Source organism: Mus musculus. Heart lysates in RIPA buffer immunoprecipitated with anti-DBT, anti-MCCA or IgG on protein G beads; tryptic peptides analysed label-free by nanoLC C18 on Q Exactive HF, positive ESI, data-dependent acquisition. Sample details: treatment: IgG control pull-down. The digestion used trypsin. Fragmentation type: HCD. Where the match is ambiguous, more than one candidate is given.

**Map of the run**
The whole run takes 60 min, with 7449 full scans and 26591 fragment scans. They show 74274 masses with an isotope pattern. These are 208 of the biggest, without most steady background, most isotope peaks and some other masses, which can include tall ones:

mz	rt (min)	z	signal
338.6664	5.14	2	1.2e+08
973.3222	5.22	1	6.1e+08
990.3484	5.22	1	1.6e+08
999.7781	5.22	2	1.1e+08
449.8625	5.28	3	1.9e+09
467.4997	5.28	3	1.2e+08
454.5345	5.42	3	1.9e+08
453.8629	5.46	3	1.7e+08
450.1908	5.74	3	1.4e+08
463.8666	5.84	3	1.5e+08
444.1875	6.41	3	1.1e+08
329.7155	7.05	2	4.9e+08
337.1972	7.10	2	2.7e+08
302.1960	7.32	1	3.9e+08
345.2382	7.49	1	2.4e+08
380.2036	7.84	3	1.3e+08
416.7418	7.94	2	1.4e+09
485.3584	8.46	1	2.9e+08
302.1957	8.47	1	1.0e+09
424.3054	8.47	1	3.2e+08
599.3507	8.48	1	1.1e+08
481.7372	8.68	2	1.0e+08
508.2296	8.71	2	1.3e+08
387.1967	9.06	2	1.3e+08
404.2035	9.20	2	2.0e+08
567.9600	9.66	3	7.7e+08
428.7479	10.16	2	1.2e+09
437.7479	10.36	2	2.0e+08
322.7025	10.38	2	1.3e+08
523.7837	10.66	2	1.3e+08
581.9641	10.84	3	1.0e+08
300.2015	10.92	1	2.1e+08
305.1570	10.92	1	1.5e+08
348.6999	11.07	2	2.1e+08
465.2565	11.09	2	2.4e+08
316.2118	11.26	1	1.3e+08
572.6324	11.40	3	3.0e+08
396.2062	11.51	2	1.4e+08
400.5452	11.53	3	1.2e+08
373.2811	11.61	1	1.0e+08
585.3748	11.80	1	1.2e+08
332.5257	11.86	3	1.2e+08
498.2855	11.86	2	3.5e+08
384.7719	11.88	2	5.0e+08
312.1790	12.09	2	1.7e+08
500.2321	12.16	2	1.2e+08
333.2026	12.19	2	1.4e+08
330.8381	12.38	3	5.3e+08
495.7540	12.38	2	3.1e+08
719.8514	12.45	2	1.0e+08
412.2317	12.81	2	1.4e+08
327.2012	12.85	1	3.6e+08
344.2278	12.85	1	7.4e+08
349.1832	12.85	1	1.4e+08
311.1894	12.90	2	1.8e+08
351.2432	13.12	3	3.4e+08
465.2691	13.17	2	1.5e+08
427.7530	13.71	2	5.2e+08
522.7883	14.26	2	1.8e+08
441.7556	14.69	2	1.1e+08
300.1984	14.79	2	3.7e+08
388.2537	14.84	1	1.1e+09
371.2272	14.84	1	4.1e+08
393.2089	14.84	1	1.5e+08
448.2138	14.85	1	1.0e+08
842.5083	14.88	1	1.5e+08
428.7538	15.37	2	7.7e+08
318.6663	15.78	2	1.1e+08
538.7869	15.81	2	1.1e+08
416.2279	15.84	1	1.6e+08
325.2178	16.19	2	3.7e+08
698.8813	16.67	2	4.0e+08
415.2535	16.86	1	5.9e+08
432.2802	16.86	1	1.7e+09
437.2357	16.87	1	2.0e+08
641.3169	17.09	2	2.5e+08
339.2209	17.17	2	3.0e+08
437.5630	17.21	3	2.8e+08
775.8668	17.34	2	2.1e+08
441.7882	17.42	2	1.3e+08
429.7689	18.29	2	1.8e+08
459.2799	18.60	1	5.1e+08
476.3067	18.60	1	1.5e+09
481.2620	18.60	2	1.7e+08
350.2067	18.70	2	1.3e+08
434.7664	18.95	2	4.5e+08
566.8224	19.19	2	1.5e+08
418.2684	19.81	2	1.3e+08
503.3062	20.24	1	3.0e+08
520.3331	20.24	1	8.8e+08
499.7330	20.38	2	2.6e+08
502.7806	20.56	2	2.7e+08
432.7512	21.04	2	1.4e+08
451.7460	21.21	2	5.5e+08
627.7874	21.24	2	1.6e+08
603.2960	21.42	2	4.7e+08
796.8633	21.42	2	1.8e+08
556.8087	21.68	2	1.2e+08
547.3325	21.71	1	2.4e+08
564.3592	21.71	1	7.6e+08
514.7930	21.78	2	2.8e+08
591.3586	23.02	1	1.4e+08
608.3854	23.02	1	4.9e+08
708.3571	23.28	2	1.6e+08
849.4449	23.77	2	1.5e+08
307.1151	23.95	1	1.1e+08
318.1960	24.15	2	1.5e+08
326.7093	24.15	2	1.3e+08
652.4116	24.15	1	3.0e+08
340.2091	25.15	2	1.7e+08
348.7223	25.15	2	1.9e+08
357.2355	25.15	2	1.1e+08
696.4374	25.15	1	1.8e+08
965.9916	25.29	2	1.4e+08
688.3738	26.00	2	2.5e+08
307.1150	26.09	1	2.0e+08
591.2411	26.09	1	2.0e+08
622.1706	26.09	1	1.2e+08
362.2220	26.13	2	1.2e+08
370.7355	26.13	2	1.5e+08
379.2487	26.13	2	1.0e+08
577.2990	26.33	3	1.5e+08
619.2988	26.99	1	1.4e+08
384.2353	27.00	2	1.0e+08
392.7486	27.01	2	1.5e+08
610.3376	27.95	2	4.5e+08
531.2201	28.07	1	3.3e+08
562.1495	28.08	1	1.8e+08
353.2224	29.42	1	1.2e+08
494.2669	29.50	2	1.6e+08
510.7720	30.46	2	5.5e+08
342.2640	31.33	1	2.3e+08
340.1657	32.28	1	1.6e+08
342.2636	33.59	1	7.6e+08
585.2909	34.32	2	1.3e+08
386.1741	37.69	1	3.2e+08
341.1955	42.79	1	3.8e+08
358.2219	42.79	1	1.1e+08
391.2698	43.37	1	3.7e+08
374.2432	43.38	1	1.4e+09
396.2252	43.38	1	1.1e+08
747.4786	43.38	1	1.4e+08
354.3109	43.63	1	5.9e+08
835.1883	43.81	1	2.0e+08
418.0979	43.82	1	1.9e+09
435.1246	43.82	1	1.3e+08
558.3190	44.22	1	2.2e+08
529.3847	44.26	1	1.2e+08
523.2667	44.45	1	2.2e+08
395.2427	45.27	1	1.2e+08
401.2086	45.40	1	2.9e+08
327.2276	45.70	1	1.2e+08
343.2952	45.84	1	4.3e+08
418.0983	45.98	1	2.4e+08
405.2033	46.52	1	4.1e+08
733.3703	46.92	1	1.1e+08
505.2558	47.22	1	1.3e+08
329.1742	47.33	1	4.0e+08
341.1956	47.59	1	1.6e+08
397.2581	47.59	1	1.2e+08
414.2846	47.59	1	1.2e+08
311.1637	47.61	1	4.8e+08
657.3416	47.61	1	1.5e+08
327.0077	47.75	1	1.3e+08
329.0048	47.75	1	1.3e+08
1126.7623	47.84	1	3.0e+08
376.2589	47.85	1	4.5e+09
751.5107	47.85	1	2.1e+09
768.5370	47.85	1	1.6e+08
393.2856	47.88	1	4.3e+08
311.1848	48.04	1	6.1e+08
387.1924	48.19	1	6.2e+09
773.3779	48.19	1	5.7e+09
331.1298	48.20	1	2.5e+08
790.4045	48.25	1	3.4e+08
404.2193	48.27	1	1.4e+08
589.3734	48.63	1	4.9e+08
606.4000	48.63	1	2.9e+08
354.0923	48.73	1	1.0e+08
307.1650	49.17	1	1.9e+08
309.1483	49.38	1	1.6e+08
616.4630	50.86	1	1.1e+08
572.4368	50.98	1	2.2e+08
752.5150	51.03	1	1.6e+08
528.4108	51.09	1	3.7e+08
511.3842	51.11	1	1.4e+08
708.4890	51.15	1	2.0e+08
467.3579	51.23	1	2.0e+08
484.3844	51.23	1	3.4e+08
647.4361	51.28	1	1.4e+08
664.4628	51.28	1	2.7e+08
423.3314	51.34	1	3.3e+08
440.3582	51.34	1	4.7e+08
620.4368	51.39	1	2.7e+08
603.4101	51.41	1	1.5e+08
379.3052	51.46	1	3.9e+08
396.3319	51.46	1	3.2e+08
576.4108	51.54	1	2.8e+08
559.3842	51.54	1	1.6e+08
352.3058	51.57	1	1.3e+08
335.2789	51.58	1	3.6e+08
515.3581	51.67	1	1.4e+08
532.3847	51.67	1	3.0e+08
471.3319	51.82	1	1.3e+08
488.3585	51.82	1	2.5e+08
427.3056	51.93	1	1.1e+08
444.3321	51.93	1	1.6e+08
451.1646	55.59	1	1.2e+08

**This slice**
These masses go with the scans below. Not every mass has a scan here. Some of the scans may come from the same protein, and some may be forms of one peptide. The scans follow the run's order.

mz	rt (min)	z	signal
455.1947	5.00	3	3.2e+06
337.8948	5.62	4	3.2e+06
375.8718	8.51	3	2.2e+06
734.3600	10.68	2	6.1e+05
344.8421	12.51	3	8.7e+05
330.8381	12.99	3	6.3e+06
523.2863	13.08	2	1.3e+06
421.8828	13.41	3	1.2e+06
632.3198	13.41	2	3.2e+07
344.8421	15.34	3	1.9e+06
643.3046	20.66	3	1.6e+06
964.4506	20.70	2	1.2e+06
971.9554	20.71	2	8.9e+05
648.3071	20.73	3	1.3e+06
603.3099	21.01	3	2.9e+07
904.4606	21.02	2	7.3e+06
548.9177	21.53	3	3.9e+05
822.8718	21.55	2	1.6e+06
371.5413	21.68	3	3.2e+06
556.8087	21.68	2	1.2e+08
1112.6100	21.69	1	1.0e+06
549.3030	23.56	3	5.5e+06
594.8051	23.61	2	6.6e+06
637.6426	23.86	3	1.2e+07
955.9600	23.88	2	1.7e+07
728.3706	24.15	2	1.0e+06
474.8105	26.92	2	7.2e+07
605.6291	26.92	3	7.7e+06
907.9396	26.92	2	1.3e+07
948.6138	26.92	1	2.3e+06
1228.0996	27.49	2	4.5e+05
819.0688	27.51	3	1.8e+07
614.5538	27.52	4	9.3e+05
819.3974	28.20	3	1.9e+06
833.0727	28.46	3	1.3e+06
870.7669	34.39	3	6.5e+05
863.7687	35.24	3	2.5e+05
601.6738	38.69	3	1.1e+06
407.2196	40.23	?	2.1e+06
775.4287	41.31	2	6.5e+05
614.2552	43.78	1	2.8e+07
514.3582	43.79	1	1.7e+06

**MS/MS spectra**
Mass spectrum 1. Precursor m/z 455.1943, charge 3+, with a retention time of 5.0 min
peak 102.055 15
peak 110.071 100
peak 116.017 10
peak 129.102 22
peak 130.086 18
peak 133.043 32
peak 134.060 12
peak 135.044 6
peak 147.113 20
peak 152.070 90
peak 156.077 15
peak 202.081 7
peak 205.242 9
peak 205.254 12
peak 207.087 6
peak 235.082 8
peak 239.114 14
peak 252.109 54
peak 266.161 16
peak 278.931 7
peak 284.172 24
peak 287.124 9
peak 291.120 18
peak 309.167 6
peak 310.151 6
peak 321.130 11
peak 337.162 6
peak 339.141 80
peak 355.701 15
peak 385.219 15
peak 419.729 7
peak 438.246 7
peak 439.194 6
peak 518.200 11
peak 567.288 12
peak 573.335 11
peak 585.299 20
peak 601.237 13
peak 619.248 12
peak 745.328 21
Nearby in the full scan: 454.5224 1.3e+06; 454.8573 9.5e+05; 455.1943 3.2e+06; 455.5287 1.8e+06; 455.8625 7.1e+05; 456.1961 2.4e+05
Annotation: none made
Rank 1: unidentified

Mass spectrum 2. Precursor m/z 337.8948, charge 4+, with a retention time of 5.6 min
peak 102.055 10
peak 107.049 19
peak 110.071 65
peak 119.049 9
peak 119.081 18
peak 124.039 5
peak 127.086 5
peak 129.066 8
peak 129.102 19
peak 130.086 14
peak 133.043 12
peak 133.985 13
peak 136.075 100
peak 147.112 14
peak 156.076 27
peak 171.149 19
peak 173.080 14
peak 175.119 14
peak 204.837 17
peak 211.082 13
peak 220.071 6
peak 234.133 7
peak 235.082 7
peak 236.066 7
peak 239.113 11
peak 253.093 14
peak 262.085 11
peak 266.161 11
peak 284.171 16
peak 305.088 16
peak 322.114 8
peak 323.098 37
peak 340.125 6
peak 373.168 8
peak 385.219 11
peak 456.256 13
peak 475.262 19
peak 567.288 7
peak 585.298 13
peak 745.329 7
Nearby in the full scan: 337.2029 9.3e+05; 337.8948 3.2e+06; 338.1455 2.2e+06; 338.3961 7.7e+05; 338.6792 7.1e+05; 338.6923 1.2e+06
Annotation: y1 147.112 | y2 284.171 | y3 385.219 | y4 456.256 | y5 585.298 | y6 745.329 | y6^2+ 373.168 | b2 253.093 | b3 340.125 | y1-H2O 129.102 | y1-NH3 130.086 | y2-H2O 266.161 | y5-H2O 567.288 | b2-H2O 235.082 | b2-NH3 236.066 | b3-H2O 322.114 | b3-NH3 323.098 | int. TH 239.113 | int. TC(+57.02) 262.085 | imm(E) 102.055 | imm(H) 110.071 | imm(C(cam)) 133.043 | imm(Y) 136.075
Rank 1: HN(+0.98)SYTC(+57.02)EATHK (0.90)
Protein: MAb 31C6 light chain (LC, A0A0B6VQ20)

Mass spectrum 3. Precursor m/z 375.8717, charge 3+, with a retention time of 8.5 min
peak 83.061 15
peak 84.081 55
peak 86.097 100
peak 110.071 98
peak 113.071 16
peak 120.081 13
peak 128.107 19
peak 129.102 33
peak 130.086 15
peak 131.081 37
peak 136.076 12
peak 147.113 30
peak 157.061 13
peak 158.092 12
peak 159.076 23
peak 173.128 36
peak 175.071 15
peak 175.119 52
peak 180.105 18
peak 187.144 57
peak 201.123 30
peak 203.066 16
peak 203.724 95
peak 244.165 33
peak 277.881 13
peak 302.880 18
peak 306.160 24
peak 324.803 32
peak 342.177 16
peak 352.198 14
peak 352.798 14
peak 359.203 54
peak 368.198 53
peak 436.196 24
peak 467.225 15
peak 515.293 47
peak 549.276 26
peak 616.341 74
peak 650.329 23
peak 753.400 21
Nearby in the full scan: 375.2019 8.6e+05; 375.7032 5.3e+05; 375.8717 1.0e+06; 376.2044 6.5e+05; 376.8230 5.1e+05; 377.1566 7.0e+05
Annotation: y1 175.119 | y3 359.203 | y3^2+ 180.105 | y5 515.293 | y6 616.341 | y7 753.400 | b2 159.076 | b6^2+ 306.160 | y1-NH3 158.092 | y3-NH3 342.177 | y7-H2O^2+ 368.198 | b7-H2O 650.329 | a2 131.081 | int. TLH 352.198 | imm(L/I) 86.097 | imm(H) 110.071
Rank 1: ASTLHTGVPSR (0.75); or something else (0.25)

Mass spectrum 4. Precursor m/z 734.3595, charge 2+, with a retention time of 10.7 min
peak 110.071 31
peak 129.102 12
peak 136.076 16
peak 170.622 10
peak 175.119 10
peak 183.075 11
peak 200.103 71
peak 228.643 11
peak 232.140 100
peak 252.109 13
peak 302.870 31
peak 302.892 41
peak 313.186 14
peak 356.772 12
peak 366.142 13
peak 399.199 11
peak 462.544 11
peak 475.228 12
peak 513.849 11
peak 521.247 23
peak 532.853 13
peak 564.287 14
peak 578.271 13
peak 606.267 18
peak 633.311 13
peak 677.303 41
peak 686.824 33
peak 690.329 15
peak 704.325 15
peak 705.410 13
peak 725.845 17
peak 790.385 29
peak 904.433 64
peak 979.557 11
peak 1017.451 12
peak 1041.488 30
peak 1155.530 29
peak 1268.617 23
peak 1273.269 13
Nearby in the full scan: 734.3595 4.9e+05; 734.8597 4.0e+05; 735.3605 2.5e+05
Annotation: y1 175.119 | y2 232.140 | y4 475.228 | y5 606.267 | y6 677.303 | y7 790.385 | y8 904.433 | y9 1041.488 | y9^2+ 521.247 | y10 1155.530 | y10^2+ 578.271 | y11 1268.617 | b2 200.103 | b3 313.186 | b5 564.287 | y12-NH3^2+ 690.329 | b2-NH3 183.075 | p-NH3^2+ 725.845 | int. NH 252.109 | imm(H) 110.071
Rank 1: AQINHNIAMQN(+0.98)GR (0.98)
Protein: Myozenin-2 (Myoz2, Q9JJW5)

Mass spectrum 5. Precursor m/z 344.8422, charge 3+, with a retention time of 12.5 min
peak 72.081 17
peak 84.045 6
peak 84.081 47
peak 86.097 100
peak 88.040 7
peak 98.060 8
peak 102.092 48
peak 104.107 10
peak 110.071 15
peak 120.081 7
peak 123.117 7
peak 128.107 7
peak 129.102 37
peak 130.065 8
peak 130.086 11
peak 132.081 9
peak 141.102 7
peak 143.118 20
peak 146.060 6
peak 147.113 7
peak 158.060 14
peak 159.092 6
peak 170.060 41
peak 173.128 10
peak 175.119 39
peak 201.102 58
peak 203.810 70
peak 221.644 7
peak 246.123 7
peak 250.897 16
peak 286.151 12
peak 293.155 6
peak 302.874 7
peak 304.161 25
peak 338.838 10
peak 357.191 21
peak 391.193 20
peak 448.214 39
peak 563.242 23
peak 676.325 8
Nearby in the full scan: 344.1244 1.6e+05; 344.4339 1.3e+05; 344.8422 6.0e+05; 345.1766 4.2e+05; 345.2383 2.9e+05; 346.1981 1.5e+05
Annotation: y1 175.119 | y2 304.161 | y3 391.193 | y4 448.214 | y5 563.242 | y6 676.325 | b2 357.191 | b4^2+ 293.155 | y2-H2O 286.151 | a1 201.102 | p-H2O^3+ 338.838 | imm(E-H2O) 84.045 | imm(K-NH3) 84.081 | imm(L/I) 86.097 | imm(D) 88.040 | imm(W) 159.092
Rank 1: (+42.01)-WKIDGSER (0.90)
Protein: MAb 31C6 light chain (LC, A0A0B6VQ20)

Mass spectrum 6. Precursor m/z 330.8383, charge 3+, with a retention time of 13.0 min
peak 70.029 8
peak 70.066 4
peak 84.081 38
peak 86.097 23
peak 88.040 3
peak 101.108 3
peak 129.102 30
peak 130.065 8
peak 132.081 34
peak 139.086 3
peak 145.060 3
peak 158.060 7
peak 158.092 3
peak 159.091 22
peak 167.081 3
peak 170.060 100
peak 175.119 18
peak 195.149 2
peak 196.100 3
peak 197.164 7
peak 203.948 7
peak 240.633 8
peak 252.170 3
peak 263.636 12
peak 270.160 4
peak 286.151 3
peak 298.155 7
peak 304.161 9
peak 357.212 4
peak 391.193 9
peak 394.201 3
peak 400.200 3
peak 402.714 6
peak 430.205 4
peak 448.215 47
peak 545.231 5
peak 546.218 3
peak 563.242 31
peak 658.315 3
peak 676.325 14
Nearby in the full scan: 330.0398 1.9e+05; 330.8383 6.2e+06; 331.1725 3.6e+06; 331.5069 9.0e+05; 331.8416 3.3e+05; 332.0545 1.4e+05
Relative to scan 5, the neutral mass is about 42.01 Da lighter. Recurring here: that scan's y1, y2, y3, y4, y5 and y6.
Annotation: y1 175.119 | y2 304.161 | y3 391.193 | y3^2+ 196.100 | y4 448.215 | y5 563.242 | y6 676.325 | y7^2+ 402.714 | b2^2+ 158.092 | y2-H2O 286.151 | y4-H2O 430.205 | y5-H2O 545.231 | y5-NH3 546.218 | y6-H2O 658.315 | y7-NH3^2+ 394.201 | b2-NH3 298.155 | b4-NH3^2+ 263.636 | int. GS 145.060 | int. KID 357.212 | imm(K-NH3) 84.081 | imm(L/I) 86.097 | imm(D) 88.040 | imm(K) 101.108 | imm(W) 159.091
Rank 1: WKIDGSER (0.99)
Protein: MAb 31C6 light chain (LC, A0A0B6VQ20)

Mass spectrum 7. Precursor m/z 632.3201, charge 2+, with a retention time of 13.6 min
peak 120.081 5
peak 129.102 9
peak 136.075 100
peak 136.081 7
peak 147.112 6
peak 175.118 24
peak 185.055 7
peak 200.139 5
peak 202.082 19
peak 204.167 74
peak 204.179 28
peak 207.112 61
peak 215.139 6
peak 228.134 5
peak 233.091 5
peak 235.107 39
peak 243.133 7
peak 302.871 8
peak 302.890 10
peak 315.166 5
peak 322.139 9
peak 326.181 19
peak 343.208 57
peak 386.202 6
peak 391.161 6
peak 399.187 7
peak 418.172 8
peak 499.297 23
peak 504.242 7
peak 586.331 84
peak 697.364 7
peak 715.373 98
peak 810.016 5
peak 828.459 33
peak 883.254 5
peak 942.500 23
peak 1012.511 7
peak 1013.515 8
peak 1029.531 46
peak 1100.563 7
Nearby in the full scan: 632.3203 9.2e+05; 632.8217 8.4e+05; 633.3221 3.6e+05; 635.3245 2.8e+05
Annotation: y1 175.118 | y3 343.208 | y5 499.297 | y6 586.331 | y7 715.373 | y8 828.459 | y9 942.500 | y10 1029.531 | y11 1100.563 | b2 235.107 | b3 322.139 | y3-NH3 326.181 | y7-H2O 697.364 | y10-NH3 1012.511 | b4-H2O 418.172 | a2 207.112 | int. NL-CO 200.139 | int. SN 202.082 | int. LE-CO 215.139 | int. NL 228.134 | int. LE 243.133 | int. SNL 315.166 | int. ASNL 386.202 | imm(Y) 136.075 | y10-NH3 M+1 1013.515
Rank 1: YASNLESGVPAR (0.99)
Protein: a variant or close relative of MAb 31C6 light chain (LC, A0A0B6VQ20)

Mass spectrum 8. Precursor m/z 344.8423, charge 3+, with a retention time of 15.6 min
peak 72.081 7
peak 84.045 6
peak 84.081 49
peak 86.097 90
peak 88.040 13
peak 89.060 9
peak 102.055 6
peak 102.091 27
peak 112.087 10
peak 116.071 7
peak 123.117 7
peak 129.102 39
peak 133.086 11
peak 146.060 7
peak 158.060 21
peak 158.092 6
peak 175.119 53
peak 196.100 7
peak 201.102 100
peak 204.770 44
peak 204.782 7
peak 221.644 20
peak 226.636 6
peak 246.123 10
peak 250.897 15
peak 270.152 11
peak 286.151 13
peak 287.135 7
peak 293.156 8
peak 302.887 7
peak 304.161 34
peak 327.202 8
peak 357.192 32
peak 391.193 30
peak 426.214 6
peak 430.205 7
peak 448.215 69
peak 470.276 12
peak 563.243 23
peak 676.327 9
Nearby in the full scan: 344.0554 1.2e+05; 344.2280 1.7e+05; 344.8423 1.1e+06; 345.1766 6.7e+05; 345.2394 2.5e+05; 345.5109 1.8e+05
Same precursor as scan 5, but 3 min later. Shared peaks include that scan's b2, b4^2+, y1, y2, y3, y4, y5 and y6.
Annotation: y1 175.119 | y2 304.161 | y3 391.193 | y3^2+ 196.100 | y4 448.215 | y5 563.243 | y6 676.327 | b2 357.192 | b3 470.276 | b4^2+ 293.156 | y1-NH3 158.092 | y2-H2O 286.151 | y2-NH3 287.135 | y4-H2O 430.205 | b3-H2O^2+ 226.636 | a1 201.102 | imm(E-H2O) 84.045 | imm(K-NH3) 84.081 | imm(L/I) 86.097 | imm(D) 88.040 | imm(E) 102.055 | imm(R-NH3) 112.087
Rank 1: (+42.01)-WKIDGSER (0.90)
Protein: MAb 31C6 light chain (LC, A0A0B6VQ20)

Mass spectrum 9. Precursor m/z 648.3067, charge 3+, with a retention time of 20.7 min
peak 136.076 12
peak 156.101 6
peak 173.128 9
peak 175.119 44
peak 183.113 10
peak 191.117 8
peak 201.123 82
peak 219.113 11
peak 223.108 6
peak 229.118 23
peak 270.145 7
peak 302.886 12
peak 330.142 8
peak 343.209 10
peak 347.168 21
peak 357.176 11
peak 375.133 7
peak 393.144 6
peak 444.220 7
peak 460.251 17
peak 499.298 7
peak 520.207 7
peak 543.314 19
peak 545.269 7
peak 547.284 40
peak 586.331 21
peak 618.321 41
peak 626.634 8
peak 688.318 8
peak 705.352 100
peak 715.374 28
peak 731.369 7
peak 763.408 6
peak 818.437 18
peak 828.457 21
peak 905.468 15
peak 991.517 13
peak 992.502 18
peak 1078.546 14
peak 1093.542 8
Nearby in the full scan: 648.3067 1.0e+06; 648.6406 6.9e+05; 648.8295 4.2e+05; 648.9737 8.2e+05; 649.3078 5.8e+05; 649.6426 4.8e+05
Annotation: y1 175.119 | y3 347.168 | y4 460.251 | y5 547.284 | y6 618.321 | y7 705.352 | y8 818.437 | y9 905.468 | y10 992.502 | y11 1093.542 | b2 229.118 | b3 357.176 | b4 520.207 | y3-NH3 330.142 | a2 201.123 | int. QM(+31.99)T-H2O 375.133 | int. QM(+31.99)T 393.144
Rank 1: DIQM(+31.99)TQTTSSLSASLGDR (0.90)
Protein: MAb 31C6 light chain (LC, A0A0B6VQ20)

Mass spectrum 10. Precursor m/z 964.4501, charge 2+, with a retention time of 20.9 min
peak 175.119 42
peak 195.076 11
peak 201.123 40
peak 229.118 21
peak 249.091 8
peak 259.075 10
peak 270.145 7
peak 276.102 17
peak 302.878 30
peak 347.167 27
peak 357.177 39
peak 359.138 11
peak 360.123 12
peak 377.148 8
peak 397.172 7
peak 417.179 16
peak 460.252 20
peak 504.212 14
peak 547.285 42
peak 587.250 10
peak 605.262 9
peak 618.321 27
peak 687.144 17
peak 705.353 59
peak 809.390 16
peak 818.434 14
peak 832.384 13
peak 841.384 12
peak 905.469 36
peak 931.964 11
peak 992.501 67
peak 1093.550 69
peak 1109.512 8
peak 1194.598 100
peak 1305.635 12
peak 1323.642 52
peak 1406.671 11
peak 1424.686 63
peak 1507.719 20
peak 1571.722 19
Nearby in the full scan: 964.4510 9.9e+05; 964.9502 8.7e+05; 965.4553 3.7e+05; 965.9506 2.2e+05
Relative to scan 9, this peptide measures about 15.01 Da lighter. Recurring here: scan 9's y4, y5, y6, y7, y8, y9, y10 and y11.
Annotation: y1 175.119 | y3 347.167 | y4 460.252 | y5 547.285 | y6 618.321 | y7 705.353 | y8 818.434 | y9 905.469 | y10 992.501 | y11 1093.550 | y12 1194.598 | y13 1323.642 | y14 1424.686 | y15 1571.722 | b2 229.118 | b3 357.177 | b4 504.212 | b5 605.262 | y13-H2O 1305.635 | y14-H2O 1406.671 | y15-CH4SO 1507.719 | y16-H2O^2+ 841.384 | b5-H2O 587.250 | a2 201.123 | int. M(+15.99)T 249.091 | int. QM(+15.99) 276.102 | int. QM(+15.99)T-H2O 359.138 | int. QM(+15.99)T 377.148
Rank 1: DIQM(+15.99)TQ(+0.98)TTSSLSASLGDR (0.99)
Protein: MAb 31C6 light chain (LC, A0A0B6VQ20)

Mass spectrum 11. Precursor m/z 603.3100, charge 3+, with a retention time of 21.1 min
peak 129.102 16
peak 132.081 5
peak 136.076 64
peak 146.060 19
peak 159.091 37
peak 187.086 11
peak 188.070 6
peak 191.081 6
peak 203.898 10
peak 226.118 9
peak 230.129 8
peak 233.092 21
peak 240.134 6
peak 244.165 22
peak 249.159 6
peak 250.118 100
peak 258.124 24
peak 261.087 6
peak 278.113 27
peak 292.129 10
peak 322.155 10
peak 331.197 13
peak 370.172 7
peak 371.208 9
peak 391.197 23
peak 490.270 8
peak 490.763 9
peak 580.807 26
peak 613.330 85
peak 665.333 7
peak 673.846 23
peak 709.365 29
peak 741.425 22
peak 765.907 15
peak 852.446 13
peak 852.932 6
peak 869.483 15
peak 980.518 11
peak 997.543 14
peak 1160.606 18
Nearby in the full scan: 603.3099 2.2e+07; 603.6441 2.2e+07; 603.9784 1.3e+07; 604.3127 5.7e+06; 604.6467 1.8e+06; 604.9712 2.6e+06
Annotation: y2 244.165 | y3 331.197 | y4^2+ 230.129 | y6 613.330 | y7 741.425 | y8 869.483 | y9 997.543 | y10 1160.606 | y10^2+ 580.807 | y11^2+ 673.846 | y12^2+ 709.365 | y13^2+ 765.907 | b2 278.113 | b3 391.197 | y1-H2O 129.102 | y9-NH3 980.518 | y9-H2O^2+ 490.270 | y9-NH3^2+ 490.763 | y11-NH3^2+ 665.333 | b2-NH3 261.087 | a2 250.118 | int. AW 258.124 | int. YQ 292.129 | int. PGQS 370.172 | int. LAW 371.208 | imm(Y) 136.076 | imm(W) 159.091
Rank 1: NYLAWYQQKPGQSPK (0.99)
Protein: a variant or close relative of MAb 31C6 light chain (LC, A0A0B6VQ20)

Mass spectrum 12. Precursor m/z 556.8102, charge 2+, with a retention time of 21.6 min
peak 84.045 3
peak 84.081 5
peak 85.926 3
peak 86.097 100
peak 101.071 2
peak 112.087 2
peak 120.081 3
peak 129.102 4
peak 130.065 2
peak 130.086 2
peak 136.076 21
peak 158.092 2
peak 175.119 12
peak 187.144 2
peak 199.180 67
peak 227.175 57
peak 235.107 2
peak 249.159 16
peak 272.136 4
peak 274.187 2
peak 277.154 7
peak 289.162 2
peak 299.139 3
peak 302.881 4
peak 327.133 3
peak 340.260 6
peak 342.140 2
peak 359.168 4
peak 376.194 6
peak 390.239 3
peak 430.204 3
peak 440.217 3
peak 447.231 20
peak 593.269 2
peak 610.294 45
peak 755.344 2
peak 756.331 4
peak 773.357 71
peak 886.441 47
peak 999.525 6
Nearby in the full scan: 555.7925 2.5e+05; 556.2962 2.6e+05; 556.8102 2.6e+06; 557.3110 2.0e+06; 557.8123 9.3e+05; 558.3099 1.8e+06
Annotation: y1 175.119 | y2 289.162 | y3 376.194 | y4 447.231 | y5 610.294 | y6 773.357 | y7 886.441 | y8 999.525 | b2 227.175 | b3 340.260 | y1-NH3 158.092 | y2-NH3 272.136 | y3-NH3 359.168 | y4-NH3 430.204 | y5-NH3 593.269 | y6-H2O 755.344 | y6-NH3 756.331 | a2 199.180 | int. YA 235.107 | int. IY-CO 249.159 | int. IY 277.154 | int. YY-CO 299.139 | int. YY 327.133 | int. LIY 390.239 | int. IYY 440.217 | imm(L/I) 86.097 | imm(R-NH3) 112.087 | imm(Y) 136.076
Rank 1: LLIYYASNR (0.99)
Protein: a variant or close relative of MAb 31C6 light chain (LC, A0A0B6VQ20)

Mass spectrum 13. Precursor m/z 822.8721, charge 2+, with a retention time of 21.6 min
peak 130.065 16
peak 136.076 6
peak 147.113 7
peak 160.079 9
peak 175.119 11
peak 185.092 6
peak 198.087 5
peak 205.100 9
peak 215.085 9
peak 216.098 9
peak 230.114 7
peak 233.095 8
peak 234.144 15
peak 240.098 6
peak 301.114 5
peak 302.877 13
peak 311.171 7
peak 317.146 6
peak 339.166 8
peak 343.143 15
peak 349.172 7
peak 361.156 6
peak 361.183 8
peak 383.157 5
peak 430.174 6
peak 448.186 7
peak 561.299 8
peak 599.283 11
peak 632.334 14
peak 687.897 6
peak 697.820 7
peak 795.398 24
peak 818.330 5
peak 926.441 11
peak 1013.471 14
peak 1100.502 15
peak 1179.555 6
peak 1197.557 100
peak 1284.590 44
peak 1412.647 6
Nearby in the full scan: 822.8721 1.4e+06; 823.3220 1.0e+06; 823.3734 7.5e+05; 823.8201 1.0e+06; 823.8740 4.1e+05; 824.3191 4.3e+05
Annotation: y1 175.119 | y3 361.183 | y5 561.299 | y6 632.334 | y7 795.398 | y8 926.441 | y9 1013.471 | y10 1100.502 | y11 1197.557 | y11^2+ 599.283 | y12 1284.590 | y13 1412.647 | b2 233.095 | b3 361.156 | b4 448.186 | y11-H2O 1179.555 | y13-H2O^2+ 697.820 | b2-H2O 215.085 | b3-H2O 343.143 | b4-H2O 430.174 | a2 205.100 | int. SP 185.092 | int. QS-H2O 198.087 | int. QS 216.098 | int. TQ 230.114 | int. TQS 317.146 | imm(Y) 136.076
Rank 1: MTQSPSSMYASLGER (0.99)
Protein: a variant or close relative of MAb 31C6 light chain (LC, A0A0B6VQ20)

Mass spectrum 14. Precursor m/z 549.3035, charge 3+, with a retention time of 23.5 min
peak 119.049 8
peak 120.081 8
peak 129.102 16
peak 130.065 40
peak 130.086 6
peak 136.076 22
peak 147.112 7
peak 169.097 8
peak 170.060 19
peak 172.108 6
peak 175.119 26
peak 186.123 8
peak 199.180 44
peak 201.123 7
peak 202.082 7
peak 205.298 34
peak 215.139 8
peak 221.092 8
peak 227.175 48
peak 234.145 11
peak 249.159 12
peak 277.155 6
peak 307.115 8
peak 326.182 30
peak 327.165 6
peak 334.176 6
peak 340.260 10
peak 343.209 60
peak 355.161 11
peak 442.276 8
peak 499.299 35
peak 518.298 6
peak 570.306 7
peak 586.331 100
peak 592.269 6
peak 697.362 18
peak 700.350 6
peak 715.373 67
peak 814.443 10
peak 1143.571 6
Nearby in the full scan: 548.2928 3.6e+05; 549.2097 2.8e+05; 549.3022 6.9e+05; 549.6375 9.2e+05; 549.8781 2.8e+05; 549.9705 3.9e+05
Annotation: y1 175.119 | y3 343.209 | y3^2+ 172.108 | y4 442.276 | y5 499.299 | y6 586.331 | y7 715.373 | y8 814.443 | y12 1143.571 | b2 227.175 | b3 340.260 | y3-NH3 326.182 | y7-H2O 697.362 | a2 199.180 | int. PA 169.097 | int. SN 202.082 | int. YG 221.092 | int. IY-CO 249.159 | int. IY 277.155 | int. IYG 334.176 | imm(Y) 136.076
Rank 1: LLIYGASNVESGVPAR (0.75); or something else (0.25)

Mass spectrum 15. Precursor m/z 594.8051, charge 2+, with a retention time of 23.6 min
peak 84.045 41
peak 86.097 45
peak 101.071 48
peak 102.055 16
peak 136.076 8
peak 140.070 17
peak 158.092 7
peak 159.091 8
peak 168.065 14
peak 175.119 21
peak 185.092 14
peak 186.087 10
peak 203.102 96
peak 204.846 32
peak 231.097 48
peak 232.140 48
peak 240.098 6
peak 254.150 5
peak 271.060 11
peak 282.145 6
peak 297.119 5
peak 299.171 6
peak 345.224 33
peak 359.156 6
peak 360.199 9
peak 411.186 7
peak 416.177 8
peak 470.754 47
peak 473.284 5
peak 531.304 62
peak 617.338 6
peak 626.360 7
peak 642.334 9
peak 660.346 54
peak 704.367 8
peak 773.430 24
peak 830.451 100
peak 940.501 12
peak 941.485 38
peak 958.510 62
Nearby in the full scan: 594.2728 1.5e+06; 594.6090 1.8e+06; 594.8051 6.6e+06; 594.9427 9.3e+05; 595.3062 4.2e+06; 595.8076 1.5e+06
Annotation: y1 175.119 | y2 232.140 | y3 345.224 | y4 531.304 | y5 660.346 | y6 773.430 | y7 830.451 | y8 958.510 | b2 231.097 | b3 359.156 | b4 416.177 | y1-NH3 158.092 | y5-H2O 642.334 | y8-H2O 940.501 | y8-NH3 941.485 | y8-H2O^2+ 470.754 | a2 203.102 | int. QG 186.087 | int. QGL 299.171 | imm(E-H2O) 84.045 | imm(L/I) 86.097 | imm(Q) 101.071 | imm(E) 102.055 | imm(W) 159.091
Rank 1: TEQGLEWIGR (0.99)
Protein: Immunoglobulin heavy variable 14-2 (Ighv14-2, A0A075B5R7)

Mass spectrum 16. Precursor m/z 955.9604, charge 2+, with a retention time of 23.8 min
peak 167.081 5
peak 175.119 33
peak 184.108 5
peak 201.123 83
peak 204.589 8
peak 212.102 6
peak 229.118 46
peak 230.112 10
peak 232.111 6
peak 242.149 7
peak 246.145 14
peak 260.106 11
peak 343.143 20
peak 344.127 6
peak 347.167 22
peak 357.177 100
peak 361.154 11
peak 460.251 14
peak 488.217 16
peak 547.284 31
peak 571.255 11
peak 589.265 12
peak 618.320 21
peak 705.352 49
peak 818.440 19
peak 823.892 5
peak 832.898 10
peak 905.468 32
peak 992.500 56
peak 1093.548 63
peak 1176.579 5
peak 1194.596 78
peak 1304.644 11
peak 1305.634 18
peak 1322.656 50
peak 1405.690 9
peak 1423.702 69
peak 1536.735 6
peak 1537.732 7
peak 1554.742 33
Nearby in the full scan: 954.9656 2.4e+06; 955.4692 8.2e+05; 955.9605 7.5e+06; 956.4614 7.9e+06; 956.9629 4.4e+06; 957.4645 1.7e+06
Against scan 9, this peptide measures about 31.99 Da lighter. Recurring here: scan 9's y4, y5, y6, y7, y8, y9, y10 and y11. Shifted by that mass: scan 9's b4 to 488.217.
Annotation: y1 175.119 | y3 347.167 | y4 460.251 | y5 547.284 | y6 618.320 | y7 705.352 | y8 818.440 | y9 905.468 | y10 992.500 | y11 1093.548 | y12 1194.596 | y13 1322.656 | y14 1423.702 | y15 1554.742 | b2 229.118 | b3 357.177 | b4 488.217 | b5 589.265 | y12-H2O 1176.579 | y13-H2O 1304.644 | y13-NH3 1305.634 | y14-H2O 1405.690 | y15-H2O 1536.735 | y16-H2O^2+ 832.898 | b5-H2O 571.255 | a2 201.123 | int. TQ-H2O 212.102 | int. TQ 230.112 | int. QM-CO 232.111 | int. IQ 242.149 | int. QM 260.106 | int. QMT-H2O 343.143 | int. QMT 361.154 | y15-H2O M+1 1537.732
Rank 1: DIQMTQTTSSLSASLGDR (0.99)
Protein: MAb 31C6 light chain (LC, A0A0B6VQ20)

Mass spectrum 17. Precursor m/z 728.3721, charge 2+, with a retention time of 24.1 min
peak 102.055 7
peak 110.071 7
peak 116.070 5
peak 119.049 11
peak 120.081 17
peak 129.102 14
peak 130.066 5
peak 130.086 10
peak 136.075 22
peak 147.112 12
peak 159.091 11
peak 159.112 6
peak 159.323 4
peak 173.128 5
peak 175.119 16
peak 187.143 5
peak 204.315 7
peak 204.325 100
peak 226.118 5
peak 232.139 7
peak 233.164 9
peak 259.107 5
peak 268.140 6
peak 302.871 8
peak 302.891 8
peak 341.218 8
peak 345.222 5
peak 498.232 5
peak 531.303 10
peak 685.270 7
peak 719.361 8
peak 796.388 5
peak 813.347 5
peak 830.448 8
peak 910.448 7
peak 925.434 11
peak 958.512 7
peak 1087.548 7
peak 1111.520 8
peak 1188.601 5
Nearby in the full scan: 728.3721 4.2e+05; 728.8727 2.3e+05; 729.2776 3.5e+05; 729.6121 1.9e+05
Against scan 15, this peptide measures about 267.13 Da heavier. The peaks in common include scan 15's y1, y2, y3, y4, y7 and y8. Shifted by that mass: that scan's b2 to 498.232 (b4 here).
Annotation: y1 175.119 | y2 232.139 | y3 345.222 | y4 531.303 | y7 830.448 | y8 958.512 | y9 1087.548 | y10 1188.601 | b2 268.140 | b4 498.232 | b7 796.388 | b8 925.434 | b9 1111.520 | p-H2O^2+ 719.361 | imm(E) 102.055 | imm(W) 159.091
Rank 1: (-17.03)-QRTEQGLEWIGR (0.99)
Protein: Immunoglobulin heavy variable 14-2 (Ighv14-2, A0A075B5R7)

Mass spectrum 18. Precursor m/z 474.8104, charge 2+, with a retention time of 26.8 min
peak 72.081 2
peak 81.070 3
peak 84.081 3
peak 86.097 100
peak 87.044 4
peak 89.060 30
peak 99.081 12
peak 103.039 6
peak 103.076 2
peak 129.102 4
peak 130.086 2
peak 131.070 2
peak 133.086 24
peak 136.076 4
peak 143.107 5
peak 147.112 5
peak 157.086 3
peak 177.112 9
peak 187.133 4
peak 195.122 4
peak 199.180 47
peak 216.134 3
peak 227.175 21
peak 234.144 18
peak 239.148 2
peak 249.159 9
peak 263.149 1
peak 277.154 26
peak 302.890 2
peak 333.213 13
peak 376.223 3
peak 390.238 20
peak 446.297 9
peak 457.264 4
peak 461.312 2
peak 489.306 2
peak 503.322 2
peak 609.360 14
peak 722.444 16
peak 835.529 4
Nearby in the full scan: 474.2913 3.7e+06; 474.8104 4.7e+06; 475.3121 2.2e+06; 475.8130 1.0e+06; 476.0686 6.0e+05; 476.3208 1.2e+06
Annotation: y1 147.112 | y2 234.144 | y3 333.213 | y4 446.297 | y5 609.360 | y6 722.444 | y7 835.529 | b2 227.175 | b4 503.322 | y1-H2O 129.102 | y1-NH3 130.086 | y2-H2O 216.134 | a2 199.180 | int. IY-CO 249.159 | int. IY 277.154 | int. YLV 376.223 | int. LIY 390.238 | int. IYLV 489.306 | imm(V) 72.081 | imm(K-NH3) 84.081 | imm(L/I) 86.097 | imm(Y) 136.076
Rank 1: LLIYLVSK (0.99)
Protein: a variant or close relative of MAb 31C6 light chain (LC, A0A0B6VQ20)

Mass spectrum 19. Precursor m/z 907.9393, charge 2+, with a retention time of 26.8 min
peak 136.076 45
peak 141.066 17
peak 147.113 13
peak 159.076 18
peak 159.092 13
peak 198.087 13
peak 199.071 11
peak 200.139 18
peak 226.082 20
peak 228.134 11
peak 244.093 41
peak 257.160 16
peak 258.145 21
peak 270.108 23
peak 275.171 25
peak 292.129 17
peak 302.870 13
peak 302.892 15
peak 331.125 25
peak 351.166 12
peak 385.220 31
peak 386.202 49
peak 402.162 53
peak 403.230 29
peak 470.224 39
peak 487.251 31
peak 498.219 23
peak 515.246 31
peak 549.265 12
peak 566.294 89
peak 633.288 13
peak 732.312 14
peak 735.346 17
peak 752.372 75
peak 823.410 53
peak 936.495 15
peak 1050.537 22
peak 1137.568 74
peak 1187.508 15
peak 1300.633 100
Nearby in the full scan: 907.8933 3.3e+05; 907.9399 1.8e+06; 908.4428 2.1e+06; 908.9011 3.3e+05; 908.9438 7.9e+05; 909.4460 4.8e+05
Annotation: y1 147.113 | y2 275.171 | y3 403.230 | y4 566.294 | y5 752.372 | y6 823.410 | y7 936.495 | y8 1050.537 | y9 1137.568 | y10 1300.633 | b2 159.076 | b4 402.162 | b5 515.246 | y2-H2O 257.160 | y2-NH3 258.145 | y3-H2O 385.220 | y3-NH3 386.202 | y4-NH3 549.265 | y5-NH3 735.346 | b2-H2O 141.066 | b3-H2O 270.108 | b5-NH3 498.219 | a5 487.251 | int. NI-CO 200.139 | int. EN-H2O 226.082 | int. NI 228.134 | int. EN 244.093 | int. YQ 292.129 | int. SEN 331.125 | imm(Y) 136.076 | imm(W) 159.092
Rank 1: ASENIYSNLAWYQQK (0.99)
Protein: a variant or close relative of MAb 31C6 light chain (LC, A0A0B6VQ20)

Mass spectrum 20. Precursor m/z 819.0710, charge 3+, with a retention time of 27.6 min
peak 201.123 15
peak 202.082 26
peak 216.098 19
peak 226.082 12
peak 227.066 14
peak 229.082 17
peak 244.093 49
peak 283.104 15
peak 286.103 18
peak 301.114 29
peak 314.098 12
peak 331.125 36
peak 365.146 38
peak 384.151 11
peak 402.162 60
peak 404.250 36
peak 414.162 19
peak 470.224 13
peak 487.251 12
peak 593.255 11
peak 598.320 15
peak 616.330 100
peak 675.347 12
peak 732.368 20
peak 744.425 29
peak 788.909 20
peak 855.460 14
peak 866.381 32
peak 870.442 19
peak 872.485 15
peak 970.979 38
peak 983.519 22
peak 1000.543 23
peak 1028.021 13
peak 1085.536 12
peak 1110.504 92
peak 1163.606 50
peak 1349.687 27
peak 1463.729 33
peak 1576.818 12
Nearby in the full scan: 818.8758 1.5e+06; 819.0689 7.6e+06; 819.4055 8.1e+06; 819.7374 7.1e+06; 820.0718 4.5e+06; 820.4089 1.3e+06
Annotation: y4 404.250 | y6 616.330 | y7 744.425 | y8 872.485 | y9 1000.543 | y10 1163.606 | y11 1349.687 | y11^2+ 675.347 | y12 1463.729 | y12^2+ 732.368 | y13 1576.818 | y13^2+ 788.909 | y14^2+ 870.442 | y16^2+ 970.979 | b4 402.162 | y6-H2O 598.320 | y8-NH3 855.460 | y9-NH3 983.519 | b4-H2O 384.151 | int. IS 201.123 | int. SN 202.082 | int. SQ 216.098 | int. QD 244.093 | int. SQD 331.125 | int. SNY 365.146 | int. PDGTV 470.224
Rank 1: ASQDISNYLNWYQQKPDGTVK (0.99)
Protein: MAb 31C6 light chain (LC, A0A0B6VQ20)

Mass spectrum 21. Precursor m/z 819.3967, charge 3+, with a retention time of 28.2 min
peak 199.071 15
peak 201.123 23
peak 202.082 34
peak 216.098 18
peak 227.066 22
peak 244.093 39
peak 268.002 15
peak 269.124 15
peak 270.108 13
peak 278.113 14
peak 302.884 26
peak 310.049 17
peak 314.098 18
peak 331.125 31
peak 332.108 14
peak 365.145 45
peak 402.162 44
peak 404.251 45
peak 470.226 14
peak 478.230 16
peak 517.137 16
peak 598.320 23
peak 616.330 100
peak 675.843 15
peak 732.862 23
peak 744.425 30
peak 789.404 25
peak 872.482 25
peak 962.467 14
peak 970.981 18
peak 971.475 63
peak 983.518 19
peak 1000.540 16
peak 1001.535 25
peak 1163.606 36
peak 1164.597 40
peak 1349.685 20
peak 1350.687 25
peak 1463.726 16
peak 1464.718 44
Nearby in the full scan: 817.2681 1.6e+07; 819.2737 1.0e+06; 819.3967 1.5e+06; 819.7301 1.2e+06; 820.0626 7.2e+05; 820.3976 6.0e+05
Compared with scan 20, this peptide measures about 0.98 Da heavier. Shared peaks include scan 20's b4, y4, y6, y7, y8, y9, y10 and y11. Moved by the same mass, divided by the ion's charge: that scan's y12 to 1464.718, y12^2+ to 732.862, y13^2+ to 789.404, y16^2+ to 971.475.
Annotation: y4 404.251 | y6 616.330 | y7 744.425 | y8 872.482 | y9 1000.540 | y10 1163.606 | y11 1349.685 | y12 1464.718 | y12^2+ 732.862 | y13^2+ 789.404 | y16^2+ 971.475 | b4 402.162 | y6-H2O 598.320 | y9-NH3 983.518 | y16-H2O^2+ 962.467 | b3-H2O 269.124 | b3-NH3 270.108 | int. IS 201.123 | int. SN 202.082 | int. SQ 216.098 | int. QD 244.093 | int. NY 278.113 | int. SQD 331.125 | int. SNY 365.145 | int. PDGTV 470.226 | int. ISNY 478.230 | y11 M+1 1350.687
Rank 1: ASQDISNYLN(+0.98)WYQQKPDGTVK (0.90); or ASQDISNYLNWYQ(+0.98)QKPDGTVK (0.05)
Protein: MAb 31C6 light chain (LC, A0A0B6VQ20)

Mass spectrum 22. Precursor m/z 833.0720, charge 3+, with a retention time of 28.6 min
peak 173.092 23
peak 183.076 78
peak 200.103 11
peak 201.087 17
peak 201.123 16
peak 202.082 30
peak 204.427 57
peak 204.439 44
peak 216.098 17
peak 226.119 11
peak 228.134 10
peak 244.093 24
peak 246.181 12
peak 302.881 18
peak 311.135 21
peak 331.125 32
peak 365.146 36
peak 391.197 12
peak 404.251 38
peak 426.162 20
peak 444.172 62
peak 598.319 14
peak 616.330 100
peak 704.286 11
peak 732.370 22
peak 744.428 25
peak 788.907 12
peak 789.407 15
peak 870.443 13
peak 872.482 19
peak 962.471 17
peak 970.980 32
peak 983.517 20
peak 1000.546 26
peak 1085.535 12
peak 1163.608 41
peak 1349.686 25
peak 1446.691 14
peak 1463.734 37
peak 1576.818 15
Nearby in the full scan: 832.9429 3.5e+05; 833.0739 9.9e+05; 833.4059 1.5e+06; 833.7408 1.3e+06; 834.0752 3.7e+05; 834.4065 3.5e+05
Compared with scan 20, the neutral mass is about 42.00 Da heavier. Recurring here: that scan's y10, y11, y12, y12^2+, y13, y13^2+, y14^2+ and y16^2+. Shifted by that mass: scan 20's b4 to 444.172.
Annotation: y2 246.181 | y4 404.251 | y6 616.330 | y7 744.428 | y8 872.482 | y9 1000.546 | y10 1163.608 | y11 1349.686 | y12 1463.734 | y12^2+ 732.370 | y13 1576.818 | y13^2+ 788.907 | y14^2+ 870.443 | y16^2+ 970.980 | b2 201.087 | b4 444.172 | y6-H2O 598.319 | y9-NH3 983.517 | y12-NH3 1446.691 | y16-NH3^2+ 962.471 | b2-H2O 183.076 | b3-H2O 311.135 | b4-H2O 426.162 | a2 173.092 | int. IS 201.123 | int. SN 202.082 | int. SQ 216.098 | int. LN 228.134 | int. QD 244.093 | int. SQD 331.125 | int. SNY 365.146 | int. NYL 391.197 | y13^2+ M+1 789.407
Rank 1: (+42.01)-ASQDISNYLNWYQQKPDGTVK (0.90)
Protein: MAb 31C6 light chain (LC, A0A0B6VQ20)

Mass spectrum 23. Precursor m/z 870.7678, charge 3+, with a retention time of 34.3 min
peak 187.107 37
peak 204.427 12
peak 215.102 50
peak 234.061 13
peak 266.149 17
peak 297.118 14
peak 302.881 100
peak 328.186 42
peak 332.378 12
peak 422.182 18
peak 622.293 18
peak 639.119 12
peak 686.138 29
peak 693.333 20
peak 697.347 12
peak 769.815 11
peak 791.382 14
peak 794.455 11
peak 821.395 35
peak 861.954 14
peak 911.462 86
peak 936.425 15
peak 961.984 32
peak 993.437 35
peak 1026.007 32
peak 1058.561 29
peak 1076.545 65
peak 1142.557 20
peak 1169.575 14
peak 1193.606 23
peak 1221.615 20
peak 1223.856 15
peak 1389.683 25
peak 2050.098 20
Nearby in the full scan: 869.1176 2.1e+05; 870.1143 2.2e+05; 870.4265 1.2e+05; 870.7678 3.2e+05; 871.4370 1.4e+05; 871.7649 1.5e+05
Annotation: none made
Rank 1: unidentified

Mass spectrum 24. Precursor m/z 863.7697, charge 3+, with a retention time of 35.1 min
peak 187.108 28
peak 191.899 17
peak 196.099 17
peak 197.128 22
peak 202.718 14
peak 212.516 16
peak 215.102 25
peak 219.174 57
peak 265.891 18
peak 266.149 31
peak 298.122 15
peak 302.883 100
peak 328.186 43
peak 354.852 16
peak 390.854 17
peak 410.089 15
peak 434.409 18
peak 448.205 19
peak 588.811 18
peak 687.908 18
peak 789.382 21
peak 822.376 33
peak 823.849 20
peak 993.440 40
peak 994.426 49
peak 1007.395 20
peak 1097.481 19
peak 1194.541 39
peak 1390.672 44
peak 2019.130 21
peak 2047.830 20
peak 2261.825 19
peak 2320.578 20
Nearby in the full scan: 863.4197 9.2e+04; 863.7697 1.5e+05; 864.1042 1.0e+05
Annotation: y7 822.376 | y9 994.426 | y11 1194.541 | y13 1390.672 | b2 215.102 | b3 328.186 | b7 789.382 | a2 187.108
Rank 1: DVLMTQTPLSLPVSLGDQ(+0.98)ASISC(+57.02)R (0.85); or something else (0.15)
Protein: If kappa light chain (Igkc, A2NHM3)

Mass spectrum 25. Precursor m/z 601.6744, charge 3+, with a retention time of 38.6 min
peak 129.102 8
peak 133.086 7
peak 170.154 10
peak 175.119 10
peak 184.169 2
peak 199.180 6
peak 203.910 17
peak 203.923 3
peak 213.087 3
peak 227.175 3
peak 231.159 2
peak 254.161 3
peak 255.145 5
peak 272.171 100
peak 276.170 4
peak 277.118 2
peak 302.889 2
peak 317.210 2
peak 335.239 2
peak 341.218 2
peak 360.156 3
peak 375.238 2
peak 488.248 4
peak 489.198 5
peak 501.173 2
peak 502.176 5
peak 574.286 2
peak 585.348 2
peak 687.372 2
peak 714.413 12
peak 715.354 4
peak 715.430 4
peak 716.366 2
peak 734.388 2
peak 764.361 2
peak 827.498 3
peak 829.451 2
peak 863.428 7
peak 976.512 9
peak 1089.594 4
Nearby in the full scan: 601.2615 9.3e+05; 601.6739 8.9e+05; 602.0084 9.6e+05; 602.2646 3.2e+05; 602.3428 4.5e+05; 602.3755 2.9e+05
Annotation: y1 175.119 | y2 272.171 | y4 488.248 | y6 714.413 | y7 827.498 | b2 276.170 | b3 375.238 | b6 734.388 | b7 863.428 | b8 976.512 | b9 1089.594 | y2-H2O 254.161 | y2-NH3 255.145 | int. LL-CO 199.180 | int. PD 213.087 | int. LL 227.175 | int. FE 277.118 | int. PDF 360.156 | int. PDFE 489.198
Rank 1: FKVPDFELLLLTDPR (0.99)
Protein: Myozenin-2 (Myoz2, Q9JJW5)

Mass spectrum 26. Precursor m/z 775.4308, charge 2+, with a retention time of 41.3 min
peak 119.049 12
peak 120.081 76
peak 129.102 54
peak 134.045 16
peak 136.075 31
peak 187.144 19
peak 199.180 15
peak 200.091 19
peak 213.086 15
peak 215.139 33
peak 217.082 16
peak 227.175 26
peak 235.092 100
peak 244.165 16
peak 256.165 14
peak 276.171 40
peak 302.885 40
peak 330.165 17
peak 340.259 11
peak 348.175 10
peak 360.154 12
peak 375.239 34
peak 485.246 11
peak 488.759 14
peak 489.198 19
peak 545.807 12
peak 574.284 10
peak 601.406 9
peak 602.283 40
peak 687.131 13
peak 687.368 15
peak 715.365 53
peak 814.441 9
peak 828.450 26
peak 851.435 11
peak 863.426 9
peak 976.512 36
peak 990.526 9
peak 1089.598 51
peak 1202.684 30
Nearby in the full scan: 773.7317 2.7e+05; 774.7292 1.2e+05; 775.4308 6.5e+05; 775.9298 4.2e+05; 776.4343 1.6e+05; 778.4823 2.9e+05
Against scan 25, the neutral mass is about 253.15 Da lighter. The peaks in common include scan 25's b2, b3, b7, b8 and b9. Moved by the same mass: scan 25's y4 to 235.092 (y2 here).
Annotation: y1 134.045 | y2 235.092 | y3 348.175 | b2 276.171 | b3 375.239 | b7 863.426 | b8 976.512 | b8^2+ 488.759 | b9 1089.598 | b10 1202.684 | y2-H2O 217.082 | y3-H2O 330.165 | int. LT-CO 187.144 | int. LL-CO 199.180 | int. PD 213.086 | int. LT 215.139 | int. LL 227.175 | int. LLL 340.259 | int. PDF 360.154 | int. PDFE 489.198 | int. PDFEL 602.283 | int. PDFELL 715.365 | imm(F) 120.081
Rank 1: FKVPDFELLLLTD (0.99)
Protein: Myozenin-2 (Myoz2, Q9JJW5)

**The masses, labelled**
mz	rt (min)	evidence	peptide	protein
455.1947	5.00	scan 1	unlabelled	-
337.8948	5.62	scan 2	HN(+0.98)SYTC(+57.02)EATHK	MAb 31C6 light chain (A0A0B6VQ20)
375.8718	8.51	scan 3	ASTLHTGVPSR (uncertain)	-
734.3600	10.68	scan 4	AQINHNIAMQN(+0.98)GR	Myoz2
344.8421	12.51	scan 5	(+42.01)-WKIDGSER	MAb 31C6 light chain (A0A0B6VQ20)
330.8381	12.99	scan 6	WKIDGSER	MAb 31C6 light chain (A0A0B6VQ20)
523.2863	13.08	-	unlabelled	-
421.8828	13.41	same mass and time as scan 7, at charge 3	YASNLESGVPAR	a variant or close relative of MAb 31C6 light chain (A0A0B6VQ20)
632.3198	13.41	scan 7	YASNLESGVPAR	a variant or close relative of MAb 31C6 light chain (A0A0B6VQ20)
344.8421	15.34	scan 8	(+42.01)-WKIDGSER	MAb 31C6 light chain (A0A0B6VQ20)
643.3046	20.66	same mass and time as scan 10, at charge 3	DIQM(+15.99)TQ(+0.98)TTSSLSASLGDR	MAb 31C6 light chain (A0A0B6VQ20)
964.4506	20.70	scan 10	DIQM(+15.99)TQ(+0.98)TTSSLSASLGDR	MAb 31C6 light chain (A0A0B6VQ20)
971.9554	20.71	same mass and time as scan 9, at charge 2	DIQM(+31.99)TQTTSSLSASLGDR	MAb 31C6 light chain (A0A0B6VQ20)
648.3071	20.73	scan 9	DIQM(+31.99)TQTTSSLSASLGDR	MAb 31C6 light chain (A0A0B6VQ20)
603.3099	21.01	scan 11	NYLAWYQQKPGQSPK	a variant or close relative of MAb 31C6 light chain (A0A0B6VQ20)
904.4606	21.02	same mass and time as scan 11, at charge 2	NYLAWYQQKPGQSPK	a variant or close relative of MAb 31C6 light chain (A0A0B6VQ20)
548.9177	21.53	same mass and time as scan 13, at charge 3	MTQSPSSMYASLGER	a variant or close relative of MAb 31C6 light chain (A0A0B6VQ20)
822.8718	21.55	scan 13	MTQSPSSMYASLGER	a variant or close relative of MAb 31C6 light chain (A0A0B6VQ20)
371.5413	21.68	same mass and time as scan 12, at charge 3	LLIYYASNR	a variant or close relative of MAb 31C6 light chain (A0A0B6VQ20)
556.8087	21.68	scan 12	LLIYYASNR	a variant or close relative of MAb 31C6 light chain (A0A0B6VQ20)
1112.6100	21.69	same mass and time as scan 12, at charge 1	LLIYYASNR	a variant or close relative of MAb 31C6 light chain (A0A0B6VQ20)
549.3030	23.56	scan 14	LLIYGASNVESGVPAR (uncertain)	-
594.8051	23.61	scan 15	TEQGLEWIGR	Ighv14-2
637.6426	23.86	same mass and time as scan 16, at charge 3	DIQMTQTTSSLSASLGDR	MAb 31C6 light chain (A0A0B6VQ20)
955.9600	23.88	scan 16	DIQMTQTTSSLSASLGDR	MAb 31C6 light chain (A0A0B6VQ20)
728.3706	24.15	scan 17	(-17.03)-QRTEQGLEWIGR	Ighv14-2
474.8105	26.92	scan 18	LLIYLVSK	a variant or close relative of MAb 31C6 light chain (A0A0B6VQ20)
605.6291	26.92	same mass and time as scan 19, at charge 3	ASENIYSNLAWYQQK	a variant or close relative of MAb 31C6 light chain (A0A0B6VQ20)
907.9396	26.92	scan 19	ASENIYSNLAWYQQK	a variant or close relative of MAb 31C6 light chain (A0A0B6VQ20)
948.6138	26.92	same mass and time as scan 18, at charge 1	LLIYLVSK	a variant or close relative of MAb 31C6 light chain (A0A0B6VQ20)
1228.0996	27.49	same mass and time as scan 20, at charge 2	ASQDISNYLNWYQQKPDGTVK	MAb 31C6 light chain (A0A0B6VQ20)
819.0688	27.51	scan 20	ASQDISNYLNWYQQKPDGTVK	MAb 31C6 light chain (A0A0B6VQ20)
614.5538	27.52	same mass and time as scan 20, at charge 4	ASQDISNYLNWYQQKPDGTVK	MAb 31C6 light chain (A0A0B6VQ20)
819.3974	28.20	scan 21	ASQDISNYLN(+0.98)WYQQKPDGTVK (site uncertain)	MAb 31C6 light chain (A0A0B6VQ20)
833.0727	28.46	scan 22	(+42.01)-ASQDISNYLNWYQQKPDGTVK	MAb 31C6 light chain (A0A0B6VQ20)
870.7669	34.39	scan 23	unlabelled	-
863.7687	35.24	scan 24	DVLMTQTPLSLPVSLGDQ(+0.98)ASISC(+57.02)R	Igkc
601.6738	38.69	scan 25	FKVPDFELLLLTDPR	Myoz2
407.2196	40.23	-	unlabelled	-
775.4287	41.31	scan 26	FKVPDFELLLLTD	Myoz2
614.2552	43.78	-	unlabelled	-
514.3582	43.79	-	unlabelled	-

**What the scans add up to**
- Scans 2, 5, 6, 7, 8, 9, 10, 11, 12, 13, 16, 18, 19, 20, 21 and 22: 10 peptides of MAb 31C6 light chain (LC, A0A0B6VQ20) or of its close relatives.
- Scans 4, 25 and 26: 3 peptides of Myozenin-2 (Myoz2, Q9JJW5). These scans cover residues 79-91 and 204-218 of its 264 residues.
- Scans 15 and 17: 2 peptides of Immunoglobulin heavy variable 14-2 (Ighv14-2, A0A075B5R7). These scans cover residues 58-69 of its 117 residues.